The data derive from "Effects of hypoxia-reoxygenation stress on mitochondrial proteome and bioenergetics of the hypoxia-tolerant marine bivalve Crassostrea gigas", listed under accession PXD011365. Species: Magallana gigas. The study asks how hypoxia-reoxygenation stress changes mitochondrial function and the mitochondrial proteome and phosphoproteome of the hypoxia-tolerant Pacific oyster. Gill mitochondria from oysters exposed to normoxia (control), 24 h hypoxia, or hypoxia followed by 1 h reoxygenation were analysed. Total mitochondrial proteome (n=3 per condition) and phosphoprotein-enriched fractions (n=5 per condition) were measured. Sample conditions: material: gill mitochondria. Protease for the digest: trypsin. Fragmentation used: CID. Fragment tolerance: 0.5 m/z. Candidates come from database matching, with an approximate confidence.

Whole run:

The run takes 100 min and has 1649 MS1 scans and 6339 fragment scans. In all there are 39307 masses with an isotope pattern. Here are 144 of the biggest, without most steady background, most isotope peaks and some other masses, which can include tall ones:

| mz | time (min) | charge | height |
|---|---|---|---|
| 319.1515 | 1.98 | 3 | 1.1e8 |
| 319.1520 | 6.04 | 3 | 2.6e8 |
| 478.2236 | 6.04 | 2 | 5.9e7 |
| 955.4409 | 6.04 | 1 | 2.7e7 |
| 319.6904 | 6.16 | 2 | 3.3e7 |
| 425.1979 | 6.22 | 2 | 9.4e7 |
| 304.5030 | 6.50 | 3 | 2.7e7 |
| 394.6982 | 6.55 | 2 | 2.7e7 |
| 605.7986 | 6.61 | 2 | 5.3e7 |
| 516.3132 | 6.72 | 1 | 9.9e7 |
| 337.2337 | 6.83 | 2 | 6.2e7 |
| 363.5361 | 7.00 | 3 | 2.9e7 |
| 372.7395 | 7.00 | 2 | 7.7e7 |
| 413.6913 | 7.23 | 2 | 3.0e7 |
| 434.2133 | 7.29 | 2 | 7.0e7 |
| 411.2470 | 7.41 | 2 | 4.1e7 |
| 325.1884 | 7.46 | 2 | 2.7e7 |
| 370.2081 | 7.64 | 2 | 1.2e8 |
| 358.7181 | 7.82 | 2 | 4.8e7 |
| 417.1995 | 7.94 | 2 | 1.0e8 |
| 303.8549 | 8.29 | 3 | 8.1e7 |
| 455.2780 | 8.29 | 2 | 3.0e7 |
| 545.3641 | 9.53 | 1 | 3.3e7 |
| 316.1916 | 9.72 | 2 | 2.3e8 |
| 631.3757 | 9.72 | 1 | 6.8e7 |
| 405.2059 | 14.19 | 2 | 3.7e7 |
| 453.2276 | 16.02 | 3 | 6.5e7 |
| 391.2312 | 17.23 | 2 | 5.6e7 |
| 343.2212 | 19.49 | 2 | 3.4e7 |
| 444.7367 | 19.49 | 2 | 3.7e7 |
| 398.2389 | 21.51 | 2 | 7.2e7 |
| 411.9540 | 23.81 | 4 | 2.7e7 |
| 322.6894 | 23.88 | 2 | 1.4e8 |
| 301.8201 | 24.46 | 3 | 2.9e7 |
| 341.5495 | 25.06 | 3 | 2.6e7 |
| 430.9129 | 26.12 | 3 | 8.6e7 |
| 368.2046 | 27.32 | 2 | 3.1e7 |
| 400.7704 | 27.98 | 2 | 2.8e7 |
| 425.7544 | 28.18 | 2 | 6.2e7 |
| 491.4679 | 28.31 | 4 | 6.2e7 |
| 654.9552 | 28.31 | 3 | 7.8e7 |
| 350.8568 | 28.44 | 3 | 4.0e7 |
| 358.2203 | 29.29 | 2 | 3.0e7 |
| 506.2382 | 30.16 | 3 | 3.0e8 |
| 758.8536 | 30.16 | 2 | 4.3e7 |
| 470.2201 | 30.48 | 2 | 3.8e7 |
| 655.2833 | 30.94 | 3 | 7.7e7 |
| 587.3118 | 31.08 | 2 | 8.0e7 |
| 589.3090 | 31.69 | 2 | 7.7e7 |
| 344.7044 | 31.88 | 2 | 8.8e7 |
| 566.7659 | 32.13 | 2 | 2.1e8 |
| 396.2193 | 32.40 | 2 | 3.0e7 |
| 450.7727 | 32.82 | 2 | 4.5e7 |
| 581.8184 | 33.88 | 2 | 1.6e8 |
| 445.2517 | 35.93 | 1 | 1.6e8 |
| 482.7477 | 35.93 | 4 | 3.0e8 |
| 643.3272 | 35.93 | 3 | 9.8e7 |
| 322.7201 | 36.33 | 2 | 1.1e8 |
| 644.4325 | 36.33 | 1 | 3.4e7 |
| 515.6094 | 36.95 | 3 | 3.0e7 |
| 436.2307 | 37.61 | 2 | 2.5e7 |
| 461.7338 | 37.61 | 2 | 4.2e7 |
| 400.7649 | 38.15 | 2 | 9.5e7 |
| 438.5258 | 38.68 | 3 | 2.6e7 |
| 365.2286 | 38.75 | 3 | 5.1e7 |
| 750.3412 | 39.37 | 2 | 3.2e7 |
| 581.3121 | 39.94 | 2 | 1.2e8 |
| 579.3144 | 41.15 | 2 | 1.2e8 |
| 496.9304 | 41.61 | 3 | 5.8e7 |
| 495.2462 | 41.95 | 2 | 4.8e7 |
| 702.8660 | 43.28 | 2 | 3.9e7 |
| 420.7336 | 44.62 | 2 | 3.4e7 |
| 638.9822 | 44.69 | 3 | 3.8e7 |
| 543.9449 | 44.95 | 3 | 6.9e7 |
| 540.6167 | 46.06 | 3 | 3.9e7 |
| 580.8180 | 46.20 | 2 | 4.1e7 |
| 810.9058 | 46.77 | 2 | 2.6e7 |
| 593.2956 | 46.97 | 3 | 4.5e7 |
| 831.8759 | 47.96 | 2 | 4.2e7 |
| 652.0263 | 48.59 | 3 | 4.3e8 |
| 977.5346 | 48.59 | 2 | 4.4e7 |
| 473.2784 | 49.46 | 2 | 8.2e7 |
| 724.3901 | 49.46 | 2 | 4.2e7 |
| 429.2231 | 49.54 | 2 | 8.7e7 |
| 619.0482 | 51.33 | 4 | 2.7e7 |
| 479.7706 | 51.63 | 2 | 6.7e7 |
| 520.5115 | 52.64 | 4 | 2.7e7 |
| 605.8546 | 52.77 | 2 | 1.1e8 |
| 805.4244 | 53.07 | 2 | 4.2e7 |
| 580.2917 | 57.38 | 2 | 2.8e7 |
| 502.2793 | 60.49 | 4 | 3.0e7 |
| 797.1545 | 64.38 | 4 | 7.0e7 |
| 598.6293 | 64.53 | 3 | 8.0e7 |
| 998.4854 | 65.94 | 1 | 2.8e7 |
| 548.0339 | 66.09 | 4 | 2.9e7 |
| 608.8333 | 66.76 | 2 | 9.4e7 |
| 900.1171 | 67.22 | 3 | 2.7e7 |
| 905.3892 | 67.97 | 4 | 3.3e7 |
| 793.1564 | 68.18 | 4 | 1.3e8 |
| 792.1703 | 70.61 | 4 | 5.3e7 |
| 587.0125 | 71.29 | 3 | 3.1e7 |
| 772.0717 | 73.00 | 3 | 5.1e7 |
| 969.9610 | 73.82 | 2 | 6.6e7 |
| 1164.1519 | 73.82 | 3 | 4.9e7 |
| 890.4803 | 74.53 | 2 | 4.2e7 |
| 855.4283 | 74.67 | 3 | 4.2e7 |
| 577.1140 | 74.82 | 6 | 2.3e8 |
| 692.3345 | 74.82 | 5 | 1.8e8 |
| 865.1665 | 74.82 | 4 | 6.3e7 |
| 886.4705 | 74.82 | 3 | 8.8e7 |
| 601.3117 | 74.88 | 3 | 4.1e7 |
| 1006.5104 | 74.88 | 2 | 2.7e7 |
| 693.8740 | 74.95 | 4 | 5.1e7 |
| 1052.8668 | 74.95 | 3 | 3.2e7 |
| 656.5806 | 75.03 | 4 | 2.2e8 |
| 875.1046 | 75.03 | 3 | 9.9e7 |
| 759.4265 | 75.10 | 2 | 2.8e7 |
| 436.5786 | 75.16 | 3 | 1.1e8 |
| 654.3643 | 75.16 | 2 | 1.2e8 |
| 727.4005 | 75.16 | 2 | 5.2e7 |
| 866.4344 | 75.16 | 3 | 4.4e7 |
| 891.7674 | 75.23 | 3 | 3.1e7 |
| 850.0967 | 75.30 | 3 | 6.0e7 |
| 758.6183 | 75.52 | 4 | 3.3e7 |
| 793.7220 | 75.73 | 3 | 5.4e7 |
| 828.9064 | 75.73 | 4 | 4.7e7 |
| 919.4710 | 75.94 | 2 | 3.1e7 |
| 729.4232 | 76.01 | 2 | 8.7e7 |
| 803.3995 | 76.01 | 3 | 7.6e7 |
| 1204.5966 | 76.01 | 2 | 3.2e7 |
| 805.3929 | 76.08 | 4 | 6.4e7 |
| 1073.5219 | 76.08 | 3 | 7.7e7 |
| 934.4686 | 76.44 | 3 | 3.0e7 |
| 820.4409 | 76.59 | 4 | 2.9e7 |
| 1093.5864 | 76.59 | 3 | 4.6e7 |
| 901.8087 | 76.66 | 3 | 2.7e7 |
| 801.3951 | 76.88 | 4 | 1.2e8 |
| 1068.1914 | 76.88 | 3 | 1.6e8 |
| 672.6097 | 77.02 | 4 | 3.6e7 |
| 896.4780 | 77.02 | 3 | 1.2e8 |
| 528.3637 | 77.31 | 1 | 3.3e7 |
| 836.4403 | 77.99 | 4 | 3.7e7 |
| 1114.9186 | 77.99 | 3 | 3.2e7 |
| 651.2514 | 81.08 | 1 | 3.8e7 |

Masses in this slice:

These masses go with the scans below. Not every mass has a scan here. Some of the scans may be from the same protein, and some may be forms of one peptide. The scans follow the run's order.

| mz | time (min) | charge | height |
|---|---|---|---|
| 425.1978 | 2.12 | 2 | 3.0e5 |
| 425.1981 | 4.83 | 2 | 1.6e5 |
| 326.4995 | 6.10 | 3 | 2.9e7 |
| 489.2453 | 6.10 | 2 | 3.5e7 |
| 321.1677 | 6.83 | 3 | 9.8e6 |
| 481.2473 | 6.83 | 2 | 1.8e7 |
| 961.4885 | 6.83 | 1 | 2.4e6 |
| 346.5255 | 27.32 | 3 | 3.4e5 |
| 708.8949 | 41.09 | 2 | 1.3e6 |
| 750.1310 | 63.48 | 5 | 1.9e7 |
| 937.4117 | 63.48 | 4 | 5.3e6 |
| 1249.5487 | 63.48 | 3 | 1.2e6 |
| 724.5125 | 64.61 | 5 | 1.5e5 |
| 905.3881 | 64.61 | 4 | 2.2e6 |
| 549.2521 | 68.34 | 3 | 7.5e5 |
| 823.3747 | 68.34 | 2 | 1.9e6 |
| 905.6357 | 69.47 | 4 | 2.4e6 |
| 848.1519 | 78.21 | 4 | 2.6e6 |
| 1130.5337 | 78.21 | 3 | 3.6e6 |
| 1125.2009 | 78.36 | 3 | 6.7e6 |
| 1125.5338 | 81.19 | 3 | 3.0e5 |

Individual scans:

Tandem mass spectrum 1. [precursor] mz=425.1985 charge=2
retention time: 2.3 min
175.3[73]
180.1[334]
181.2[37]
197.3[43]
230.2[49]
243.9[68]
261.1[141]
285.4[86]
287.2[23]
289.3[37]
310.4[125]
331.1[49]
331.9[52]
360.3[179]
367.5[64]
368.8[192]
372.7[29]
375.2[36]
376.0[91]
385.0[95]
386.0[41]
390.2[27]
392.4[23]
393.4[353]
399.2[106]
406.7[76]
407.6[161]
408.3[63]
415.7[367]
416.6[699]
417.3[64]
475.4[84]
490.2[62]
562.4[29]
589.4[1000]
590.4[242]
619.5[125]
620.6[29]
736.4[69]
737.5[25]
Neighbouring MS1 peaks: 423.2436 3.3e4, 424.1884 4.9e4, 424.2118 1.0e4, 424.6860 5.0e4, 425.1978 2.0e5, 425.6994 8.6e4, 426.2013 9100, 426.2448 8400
Peptide matches:
* LM[Oxidation]NDANR (confidence 99%)
From: Uncharacterized protein (A0A8W8M9W7, Magallana gigas)
Assigned peaks:
175.3,y_1
289.3,y_2
360.3,y_3
475.4,y_4
589.4,y_5
736.4,y_6
368.8,y_6²⁺
261.1,b_2
375.2,b_3
490.2,b_4
416.6,p-H2O²⁺
590.4,y_5+i
737.5,y_6+i

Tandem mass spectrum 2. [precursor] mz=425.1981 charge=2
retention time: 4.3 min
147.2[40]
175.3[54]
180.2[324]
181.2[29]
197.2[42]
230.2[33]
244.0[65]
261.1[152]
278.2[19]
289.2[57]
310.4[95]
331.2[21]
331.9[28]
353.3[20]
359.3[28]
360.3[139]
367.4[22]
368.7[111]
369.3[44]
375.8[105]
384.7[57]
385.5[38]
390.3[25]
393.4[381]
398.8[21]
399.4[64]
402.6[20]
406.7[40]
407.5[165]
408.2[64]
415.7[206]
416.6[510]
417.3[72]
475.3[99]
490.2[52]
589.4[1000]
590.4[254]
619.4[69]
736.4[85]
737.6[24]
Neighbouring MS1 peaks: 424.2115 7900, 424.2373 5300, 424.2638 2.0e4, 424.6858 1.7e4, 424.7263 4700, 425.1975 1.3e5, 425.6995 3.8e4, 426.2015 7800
The same precursor as scan 1, but 2 min later. Shared peaks include that scan's b_4, y_1, y_2, y_3, y_4, y_5, y_6 and y_6²⁺.
Peptide matches:
* LM[Oxidation]NDANR (confidence 99%)
From: Uncharacterized protein (A0A8W8M9W7, Magallana gigas)
Assigned peaks:
175.3,y_1
289.2,y_2
360.3,y_3
475.3,y_4
589.4,y_5
736.4,y_6
368.7,y_6²⁺
261.1,b_2
490.2,b_4
416.6,p-H2O²⁺
590.4,y_5+i
737.6,y_6+i

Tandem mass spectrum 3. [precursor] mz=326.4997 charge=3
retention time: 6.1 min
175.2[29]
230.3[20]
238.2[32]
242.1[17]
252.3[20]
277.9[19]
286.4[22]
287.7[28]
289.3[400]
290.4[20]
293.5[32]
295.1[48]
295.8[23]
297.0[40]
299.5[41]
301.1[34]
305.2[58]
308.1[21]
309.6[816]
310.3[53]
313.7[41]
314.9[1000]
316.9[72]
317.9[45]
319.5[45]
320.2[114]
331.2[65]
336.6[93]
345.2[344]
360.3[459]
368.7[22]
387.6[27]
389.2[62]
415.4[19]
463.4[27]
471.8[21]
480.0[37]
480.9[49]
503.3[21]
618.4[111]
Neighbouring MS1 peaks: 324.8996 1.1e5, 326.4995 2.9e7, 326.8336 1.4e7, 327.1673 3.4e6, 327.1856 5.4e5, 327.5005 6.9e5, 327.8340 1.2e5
Against scan 1, the neutral mass is about 128.09 Da heavier. Recurring here: scan 1's y_1, y_2, y_3 and y_6²⁺. Shifted by that mass: scan 1's b_2 to 389.2 (b_3 here), b_3 to 503.3 (b_4 here), b_4 to 618.4 (b_5 here).
Peptide matches:
* KLM[Oxidation]NDANR (confidence 99%)
From: Uncharacterized protein (A0A8W8M9W7, Magallana gigas)
Assigned peaks:
175.2,y_1
289.3,y_2
360.3,y_3
238.2,y_4²⁺
368.7,y_6²⁺
389.2,b_3
503.3,b_4
618.4,b_5
309.6,b_5²⁺
345.2,b_6²⁺
336.6,b_6-H2O²⁺ or b_6-NH3²⁺

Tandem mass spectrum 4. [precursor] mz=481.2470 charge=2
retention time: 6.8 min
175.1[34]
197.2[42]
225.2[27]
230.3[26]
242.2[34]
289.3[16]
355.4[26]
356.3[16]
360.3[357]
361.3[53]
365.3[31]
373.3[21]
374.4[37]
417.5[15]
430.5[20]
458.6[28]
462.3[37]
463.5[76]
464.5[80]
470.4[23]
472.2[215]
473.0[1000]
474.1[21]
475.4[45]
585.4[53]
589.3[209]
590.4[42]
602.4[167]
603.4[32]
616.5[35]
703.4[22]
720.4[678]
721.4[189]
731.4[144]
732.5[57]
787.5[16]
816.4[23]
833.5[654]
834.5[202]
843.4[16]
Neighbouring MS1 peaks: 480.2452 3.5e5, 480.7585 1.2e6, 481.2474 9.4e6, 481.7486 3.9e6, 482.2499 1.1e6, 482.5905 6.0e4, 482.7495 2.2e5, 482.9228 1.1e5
Relative to scan 3, the neutral mass is about 16.00 Da lighter. Recurring here: scan 3's y_1, y_2 and y_3. Shifted by that mass: that scan's b_3 to 373.3, b_5 to 602.4.
Peptide matches:
* KLMNDANR (confidence 99%)
From: Uncharacterized protein (A0A8W8M9W7, Magallana gigas)
Assigned peaks:
175.1,y_1
289.3,y_2
360.3,y_3
475.4,y_4
589.3,y_5
720.4,y_6
833.5,y_7
242.2,b_2
373.3,b_3
602.4,b_5
787.5,b_7
703.4,y_6-NH3
816.4,y_7-NH3
225.2,b_2-NH3
355.4,b_3-H2O
470.4,b_4-NH3
585.4,b_5-NH3
472.2,p-H2O²⁺
361.3,y_3+i
590.4,y_5+i
603.4,b_5+i
721.4,y_6+i
834.5,y_7+i

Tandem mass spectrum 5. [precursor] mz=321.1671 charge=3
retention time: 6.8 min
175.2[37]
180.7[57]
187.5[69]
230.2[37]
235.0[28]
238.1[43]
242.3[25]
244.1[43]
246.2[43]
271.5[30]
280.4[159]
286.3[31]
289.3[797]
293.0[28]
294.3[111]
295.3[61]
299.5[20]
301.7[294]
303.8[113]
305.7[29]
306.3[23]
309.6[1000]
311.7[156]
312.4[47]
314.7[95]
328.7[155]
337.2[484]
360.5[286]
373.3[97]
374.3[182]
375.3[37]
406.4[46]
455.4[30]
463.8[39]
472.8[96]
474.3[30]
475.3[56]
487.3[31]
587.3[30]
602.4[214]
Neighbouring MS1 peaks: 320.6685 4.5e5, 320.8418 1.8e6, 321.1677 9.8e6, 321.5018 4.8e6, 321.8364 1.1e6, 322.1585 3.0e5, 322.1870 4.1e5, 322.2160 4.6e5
The same neutral mass as scan 4, at another charge and at about the same time. Recurring here: scan 4's b_2, b_3, b_5, y_1, y_2 and y_4.
Peptide matches:
* KLMNDANR (confidence 99%)
From: Uncharacterized protein (A0A8W8M9W7, Magallana gigas)
Assigned peaks:
175.2,y_1
289.3,y_2
475.3,y_4
242.3,b_2
373.3,b_3
487.3,b_4
602.4,b_5
301.7,b_5²⁺
337.2,b_6²⁺
360.5,y_3 or y_6²⁺

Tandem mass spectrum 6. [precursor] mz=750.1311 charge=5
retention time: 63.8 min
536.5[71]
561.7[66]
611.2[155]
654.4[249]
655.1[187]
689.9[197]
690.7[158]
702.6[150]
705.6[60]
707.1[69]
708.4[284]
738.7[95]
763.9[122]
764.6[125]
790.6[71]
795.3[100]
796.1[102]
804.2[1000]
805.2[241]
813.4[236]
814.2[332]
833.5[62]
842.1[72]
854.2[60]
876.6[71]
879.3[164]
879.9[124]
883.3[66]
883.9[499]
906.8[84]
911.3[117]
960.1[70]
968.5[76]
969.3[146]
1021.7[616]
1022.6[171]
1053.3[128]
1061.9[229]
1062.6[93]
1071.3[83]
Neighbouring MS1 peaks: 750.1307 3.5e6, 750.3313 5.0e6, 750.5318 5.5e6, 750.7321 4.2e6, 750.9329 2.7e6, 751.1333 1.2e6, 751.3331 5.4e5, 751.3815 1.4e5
Peptide matches:
* SEGDFDHWFGAYNVGEDDVNNASPEEAEAYRKK (confidence 90%)
From: Uncharacterized protein (A0A8W8M9W7, Magallana gigas)
Assigned peaks:
654.4,y_11²⁺
689.9,y_12²⁺
804.2,y_14²⁺
911.3,y_16²⁺
968.5,y_17²⁺
707.1,b_12²⁺
763.9,b_13²⁺
813.4,b_14²⁺
842.1,b_15²⁺
906.8,b_16²⁺
1021.7,b_18²⁺
1061.9,y_19²⁺ or b_19-H2O²⁺
1071.3,b_19²⁺ or y_28³⁺

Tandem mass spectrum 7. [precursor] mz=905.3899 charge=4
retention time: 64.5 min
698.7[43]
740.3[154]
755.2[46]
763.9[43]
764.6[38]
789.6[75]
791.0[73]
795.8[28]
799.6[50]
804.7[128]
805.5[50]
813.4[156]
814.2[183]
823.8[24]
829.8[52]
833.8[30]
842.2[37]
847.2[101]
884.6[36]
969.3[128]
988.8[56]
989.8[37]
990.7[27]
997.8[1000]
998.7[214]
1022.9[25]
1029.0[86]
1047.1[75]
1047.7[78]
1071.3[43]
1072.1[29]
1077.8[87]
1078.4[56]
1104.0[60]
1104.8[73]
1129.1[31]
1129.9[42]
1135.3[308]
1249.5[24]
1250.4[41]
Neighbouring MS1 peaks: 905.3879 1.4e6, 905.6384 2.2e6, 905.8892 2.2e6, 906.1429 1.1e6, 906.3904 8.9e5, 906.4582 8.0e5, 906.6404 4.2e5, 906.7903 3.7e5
Relative to scan 6, this peptide measures about 128.09 Da lighter. Recurring here: scan 6's b_14²⁺. Shifted by that mass, divided by the ion's charge: that scan's y_14²⁺ to 740.3 (y_13²⁺ here), y_16²⁺ to 847.2 (y_15²⁺ here).
Peptide matches:
* SEGDFDHWFGAYNVGEDDVNNASPEEAEAYRK (confidence 90%)
From: Uncharacterized protein (A0A8W8M9W7, Magallana gigas)
Assigned peaks:
740.3,y_13²⁺
847.2,y_15²⁺
969.3,y_17²⁺
997.8,y_18²⁺
1047.1,y_19²⁺
1104.0,y_20²⁺
1077.8,y_28³⁺
813.4,b_14²⁺

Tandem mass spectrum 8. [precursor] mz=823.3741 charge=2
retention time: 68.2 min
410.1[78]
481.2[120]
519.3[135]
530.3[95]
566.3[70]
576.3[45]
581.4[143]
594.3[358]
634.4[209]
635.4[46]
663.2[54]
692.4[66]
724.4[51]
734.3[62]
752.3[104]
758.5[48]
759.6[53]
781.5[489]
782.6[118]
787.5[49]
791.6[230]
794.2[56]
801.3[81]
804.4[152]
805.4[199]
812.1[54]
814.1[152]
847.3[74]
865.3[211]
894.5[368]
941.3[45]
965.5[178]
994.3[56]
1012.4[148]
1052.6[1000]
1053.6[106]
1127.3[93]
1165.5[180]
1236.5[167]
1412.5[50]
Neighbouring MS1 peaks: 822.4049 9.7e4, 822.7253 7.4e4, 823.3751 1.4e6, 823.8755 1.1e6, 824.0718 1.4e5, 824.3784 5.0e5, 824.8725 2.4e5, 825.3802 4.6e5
Peptide matches:
* M[Oxidation]DM[Oxidation]AISALFDGDLSK (confidence 99%)
From: Uncharacterized protein (A0A8W8M9W7, Magallana gigas)
Assigned peaks:
519.3,y_5
634.4,y_6
781.5,y_7
894.5,y_8
965.5,y_9
1052.6,y_10
1165.5,y_11
1236.5,y_12
692.4,y_13²⁺
410.1,b_3
481.2,b_4
594.3,b_5
752.3,b_7
865.3,b_8
1012.4,b_9
1412.5,b_13
576.3,b_5-H2O
663.2,b_6-H2O
734.3,b_7-H2O
847.3,b_8-H2O
994.3,b_9-H2O
566.3,a_5
724.4,a_7
635.4,y_6+i
782.6,y_7+i
1053.6,y_10+i

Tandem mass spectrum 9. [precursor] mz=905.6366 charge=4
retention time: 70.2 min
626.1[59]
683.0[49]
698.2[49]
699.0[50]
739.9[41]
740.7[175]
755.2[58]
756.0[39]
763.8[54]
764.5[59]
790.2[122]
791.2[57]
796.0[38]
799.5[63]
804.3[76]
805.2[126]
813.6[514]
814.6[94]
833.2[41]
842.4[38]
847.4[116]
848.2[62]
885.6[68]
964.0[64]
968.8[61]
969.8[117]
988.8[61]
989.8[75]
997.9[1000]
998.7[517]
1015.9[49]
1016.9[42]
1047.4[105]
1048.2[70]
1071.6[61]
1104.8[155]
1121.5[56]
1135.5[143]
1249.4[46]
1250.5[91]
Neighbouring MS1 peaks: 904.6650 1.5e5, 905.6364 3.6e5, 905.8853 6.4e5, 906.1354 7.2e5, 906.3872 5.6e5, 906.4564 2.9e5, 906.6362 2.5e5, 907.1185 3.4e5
Peptide matches:
* SEGDFDHWFGAYNVGEDDVNN[Deamidated]ASPEEAEAYRK (confidence 40%)
* SEGDFDHWFGAYNVGEDDVN[Deamidated]NASPEEAEAYRK (confidence 40%)
The peaks do not settle the modification site.
From: Uncharacterized protein (A0A8W8M9W7, Magallana gigas), if the peptide is right
Assigned peaks (top candidate):
740.7,y_13²⁺
790.2,y_14²⁺
847.4,y_15²⁺
969.8,y_17²⁺
997.9,y_18²⁺
1047.4,y_19²⁺
1104.8,y_20²⁺
1135.5,y_30³⁺
1121.5,b_9
1249.4,b_11
813.6,b_14²⁺
964.0,b_17²⁺
1250.5,y_11 or y_23²⁺

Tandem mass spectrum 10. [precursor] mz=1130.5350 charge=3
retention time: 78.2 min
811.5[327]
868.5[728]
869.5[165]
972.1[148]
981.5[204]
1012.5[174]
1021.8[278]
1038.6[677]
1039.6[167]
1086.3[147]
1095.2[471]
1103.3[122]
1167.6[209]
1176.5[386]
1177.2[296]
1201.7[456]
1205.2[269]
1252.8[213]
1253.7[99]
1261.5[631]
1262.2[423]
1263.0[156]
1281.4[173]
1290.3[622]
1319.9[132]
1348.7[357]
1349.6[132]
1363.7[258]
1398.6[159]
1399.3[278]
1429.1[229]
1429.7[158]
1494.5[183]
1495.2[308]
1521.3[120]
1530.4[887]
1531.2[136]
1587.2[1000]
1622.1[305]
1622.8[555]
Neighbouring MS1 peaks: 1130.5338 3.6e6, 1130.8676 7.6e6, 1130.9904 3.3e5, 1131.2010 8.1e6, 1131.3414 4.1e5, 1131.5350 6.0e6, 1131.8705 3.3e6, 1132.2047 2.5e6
Peptide matches:
* M[Oxidation]DM[Oxidation]AISALFDGDLSKAEDVFYGLGFMMALAK (confidence 99%)
From: Uncharacterized protein (A0A8W8M9W7, Magallana gigas)
Assigned peaks:
811.5,y_7
868.5,y_8
981.5,y_9
1038.6,y_10
1201.7,y_11
1348.7,y_12
1319.9,y_24²⁺
1398.6,y_26²⁺
1012.5,b_9
972.1,b_18²⁺
1021.8,b_19²⁺
1095.2,b_20²⁺
1176.5,b_21²⁺
1205.2,b_22²⁺
1261.5,b_23²⁺
1290.3,b_24²⁺
1363.7,b_25²⁺
1429.1,b_26²⁺
1495.2,b_27²⁺
1530.4,b_28²⁺
1086.3,b_20-H2O²⁺
1167.6,b_21-H2O²⁺
1252.8,b_23-H2O²⁺
1281.4,b_24-H2O²⁺
1521.3,b_28-H2O²⁺
1622.1,y_30²⁺ or b_30²⁺
869.5,y_8+i
1039.6,y_10+i
1349.6,y_12+i

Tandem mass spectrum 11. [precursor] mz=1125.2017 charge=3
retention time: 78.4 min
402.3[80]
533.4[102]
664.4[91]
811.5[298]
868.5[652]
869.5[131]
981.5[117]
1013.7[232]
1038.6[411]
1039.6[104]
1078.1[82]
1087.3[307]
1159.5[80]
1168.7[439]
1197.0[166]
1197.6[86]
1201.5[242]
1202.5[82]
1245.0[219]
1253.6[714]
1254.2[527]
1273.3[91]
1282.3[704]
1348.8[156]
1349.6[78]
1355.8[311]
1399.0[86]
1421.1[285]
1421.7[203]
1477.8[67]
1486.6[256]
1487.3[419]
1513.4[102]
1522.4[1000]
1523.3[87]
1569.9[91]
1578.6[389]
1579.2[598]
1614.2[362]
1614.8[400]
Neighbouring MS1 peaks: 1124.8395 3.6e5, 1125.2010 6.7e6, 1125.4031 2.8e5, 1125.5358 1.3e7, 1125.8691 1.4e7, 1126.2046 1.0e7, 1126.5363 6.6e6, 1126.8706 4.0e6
Against scan 10, the neutral mass is about 16.00 Da lighter. Recurring here: that scan's y_7, y_8, y_9, y_10, y_11, y_12 and y_26²⁺. Moved by the same mass, divided by the ion's charge: scan 10's b_19²⁺ to 1013.7, b_20²⁺ to 1087.3, b_21²⁺ to 1168.7, b_22²⁺ to 1197.0, b_23²⁺ to 1253.6.
Peptide matches:
* MDM[Oxidation]AISALFDGDLSKAEDVFYGLGFMMALAK (confidence 55%)
* M[Oxidation]DMAISALFDGDLSKAEDVFYGLGFMMALAK (confidence 35%)
The peaks do not settle the modification site.
From: Uncharacterized protein (A0A8W8M9W7, Magallana gigas)
Assigned peaks (top candidate):
402.3,y_4
533.4,y_5
664.4,y_6
811.5,y_7
868.5,y_8
981.5,y_9
1038.6,y_10
1201.5,y_11
1348.8,y_12
1399.0,y_26²⁺
1013.7,b_19²⁺
1087.3,b_20²⁺
1168.7,b_21²⁺
1197.0,b_22²⁺
1253.6,b_23²⁺
1282.3,b_24²⁺
1421.1,b_26²⁺
1486.6,b_27²⁺
1522.4,b_28²⁺
1578.6,b_29²⁺
1614.2,b_30²⁺
1078.1,b_20-H2O²⁺
1159.5,b_21-H2O²⁺
1273.3,b_24-H2O²⁺
1477.8,b_27-H2O²⁺
1513.4,b_28-H2O²⁺
1569.9,b_29-H2O²⁺
869.5,y_8+i
1039.6,y_10+i
1202.5,y_11+i
1349.6,y_12+i

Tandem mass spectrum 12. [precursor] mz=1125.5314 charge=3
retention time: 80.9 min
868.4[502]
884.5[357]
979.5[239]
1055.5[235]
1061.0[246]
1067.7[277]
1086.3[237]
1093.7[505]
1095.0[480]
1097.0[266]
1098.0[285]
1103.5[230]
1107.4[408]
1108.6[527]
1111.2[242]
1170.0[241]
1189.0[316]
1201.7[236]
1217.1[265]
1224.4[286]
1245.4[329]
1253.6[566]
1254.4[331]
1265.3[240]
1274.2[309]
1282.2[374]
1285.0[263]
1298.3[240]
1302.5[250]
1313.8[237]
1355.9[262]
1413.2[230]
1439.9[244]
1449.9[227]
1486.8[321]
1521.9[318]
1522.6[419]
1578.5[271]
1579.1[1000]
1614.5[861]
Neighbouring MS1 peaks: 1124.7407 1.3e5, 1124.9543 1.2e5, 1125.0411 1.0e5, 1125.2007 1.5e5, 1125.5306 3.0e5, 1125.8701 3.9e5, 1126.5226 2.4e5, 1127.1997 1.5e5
Peptide matches:
* M[Oxidation]DMAISALFDGDLSKAEDVFYGLGFMMALAK selected as M+1 (confidence 15%)
* MDM[Oxidation]AISALFDGDLSKAEDVFYGLGFMMALAK selected as M+1 (confidence 15%)
The peaks do not settle the modification site.
From: Uncharacterized protein (A0A8W8M9W7, Magallana gigas), if the peptide is right
Assigned peaks (top candidate):
868.4,y_8
1201.7,y_11
1103.5,y_20²⁺
1253.6,b_23²⁺
1282.2,b_24²⁺
1355.9,b_25²⁺
1486.8,b_27²⁺
1522.6,b_28²⁺
1579.1,b_29²⁺
1614.5,b_30²⁺

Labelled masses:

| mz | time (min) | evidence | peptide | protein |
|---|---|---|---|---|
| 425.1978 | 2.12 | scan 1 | LM[Oxidation]NDANR | Uncharacterized protein (A0A8W8M9W7) |
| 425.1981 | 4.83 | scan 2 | LM[Oxidation]NDANR | Uncharacterized protein (A0A8W8M9W7) |
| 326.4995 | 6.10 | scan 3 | KLM[Oxidation]NDANR | Uncharacterized protein (A0A8W8M9W7) |
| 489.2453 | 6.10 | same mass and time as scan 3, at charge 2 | KLM[Oxidation]NDANR | Uncharacterized protein (A0A8W8M9W7) |
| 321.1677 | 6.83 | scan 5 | KLMNDANR | Uncharacterized protein (A0A8W8M9W7) |
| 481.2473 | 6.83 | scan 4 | KLMNDANR | Uncharacterized protein (A0A8W8M9W7) |
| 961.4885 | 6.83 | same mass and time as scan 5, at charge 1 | KLMNDANR | Uncharacterized protein (A0A8W8M9W7) |
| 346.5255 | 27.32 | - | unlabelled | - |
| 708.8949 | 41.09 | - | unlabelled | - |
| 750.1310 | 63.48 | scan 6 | SEGDFDHWFGAYNVGEDDVNNASPEEAEAYRKK | Uncharacterized protein (A0A8W8M9W7) |
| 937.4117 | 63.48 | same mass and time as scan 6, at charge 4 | SEGDFDHWFGAYNVGEDDVNNASPEEAEAYRKK | Uncharacterized protein (A0A8W8M9W7) |
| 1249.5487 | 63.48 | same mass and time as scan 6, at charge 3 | SEGDFDHWFGAYNVGEDDVNNASPEEAEAYRKK | Uncharacterized protein (A0A8W8M9W7) |
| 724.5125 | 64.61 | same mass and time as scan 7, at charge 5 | SEGDFDHWFGAYNVGEDDVNNASPEEAEAYRK | Uncharacterized protein (A0A8W8M9W7) |
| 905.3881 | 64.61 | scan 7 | SEGDFDHWFGAYNVGEDDVNNASPEEAEAYRK | Uncharacterized protein (A0A8W8M9W7) |
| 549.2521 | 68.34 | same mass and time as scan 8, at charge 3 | M[Oxidation]DM[Oxidation]AISALFDGDLSK | Uncharacterized protein (A0A8W8M9W7) |
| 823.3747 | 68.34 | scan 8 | M[Oxidation]DM[Oxidation]AISALFDGDLSK | Uncharacterized protein (A0A8W8M9W7) |
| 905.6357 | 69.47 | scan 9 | SEGDFDHWFGAYNVGEDDVNN[Deamidated]ASPEEAEAYRK (only a guess) | Uncharacterized protein (A0A8W8M9W7), if the peptide is right |
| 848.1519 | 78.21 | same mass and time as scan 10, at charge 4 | M[Oxidation]DM[Oxidation]AISALFDGDLSKAEDVFYGLGFMMALAK | Uncharacterized protein (A0A8W8M9W7) |
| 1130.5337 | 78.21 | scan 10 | M[Oxidation]DM[Oxidation]AISALFDGDLSKAEDVFYGLGFMMALAK | Uncharacterized protein (A0A8W8M9W7) |
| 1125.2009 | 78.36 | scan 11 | MDM[Oxidation]AISALFDGDLSKAEDVFYGLGFMMALAK (site uncertain) | Uncharacterized protein (A0A8W8M9W7) |
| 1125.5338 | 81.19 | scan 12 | M[Oxidation]DMAISALFDGDLSKAEDVFYGLGFMMALAK selected as M+1 (only a guess) | Uncharacterized protein (A0A8W8M9W7), if the peptide is right |

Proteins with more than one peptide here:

- Scans 1, 2, 3, 4, 5, 6, 7, 8, 10 and 11: 6 peptides of Uncharacterized protein (A0A8W8M9W7, Magallana gigas). These scans cover residues 22-92 of its 388 residues. Scans 9 and 12 may belong here too.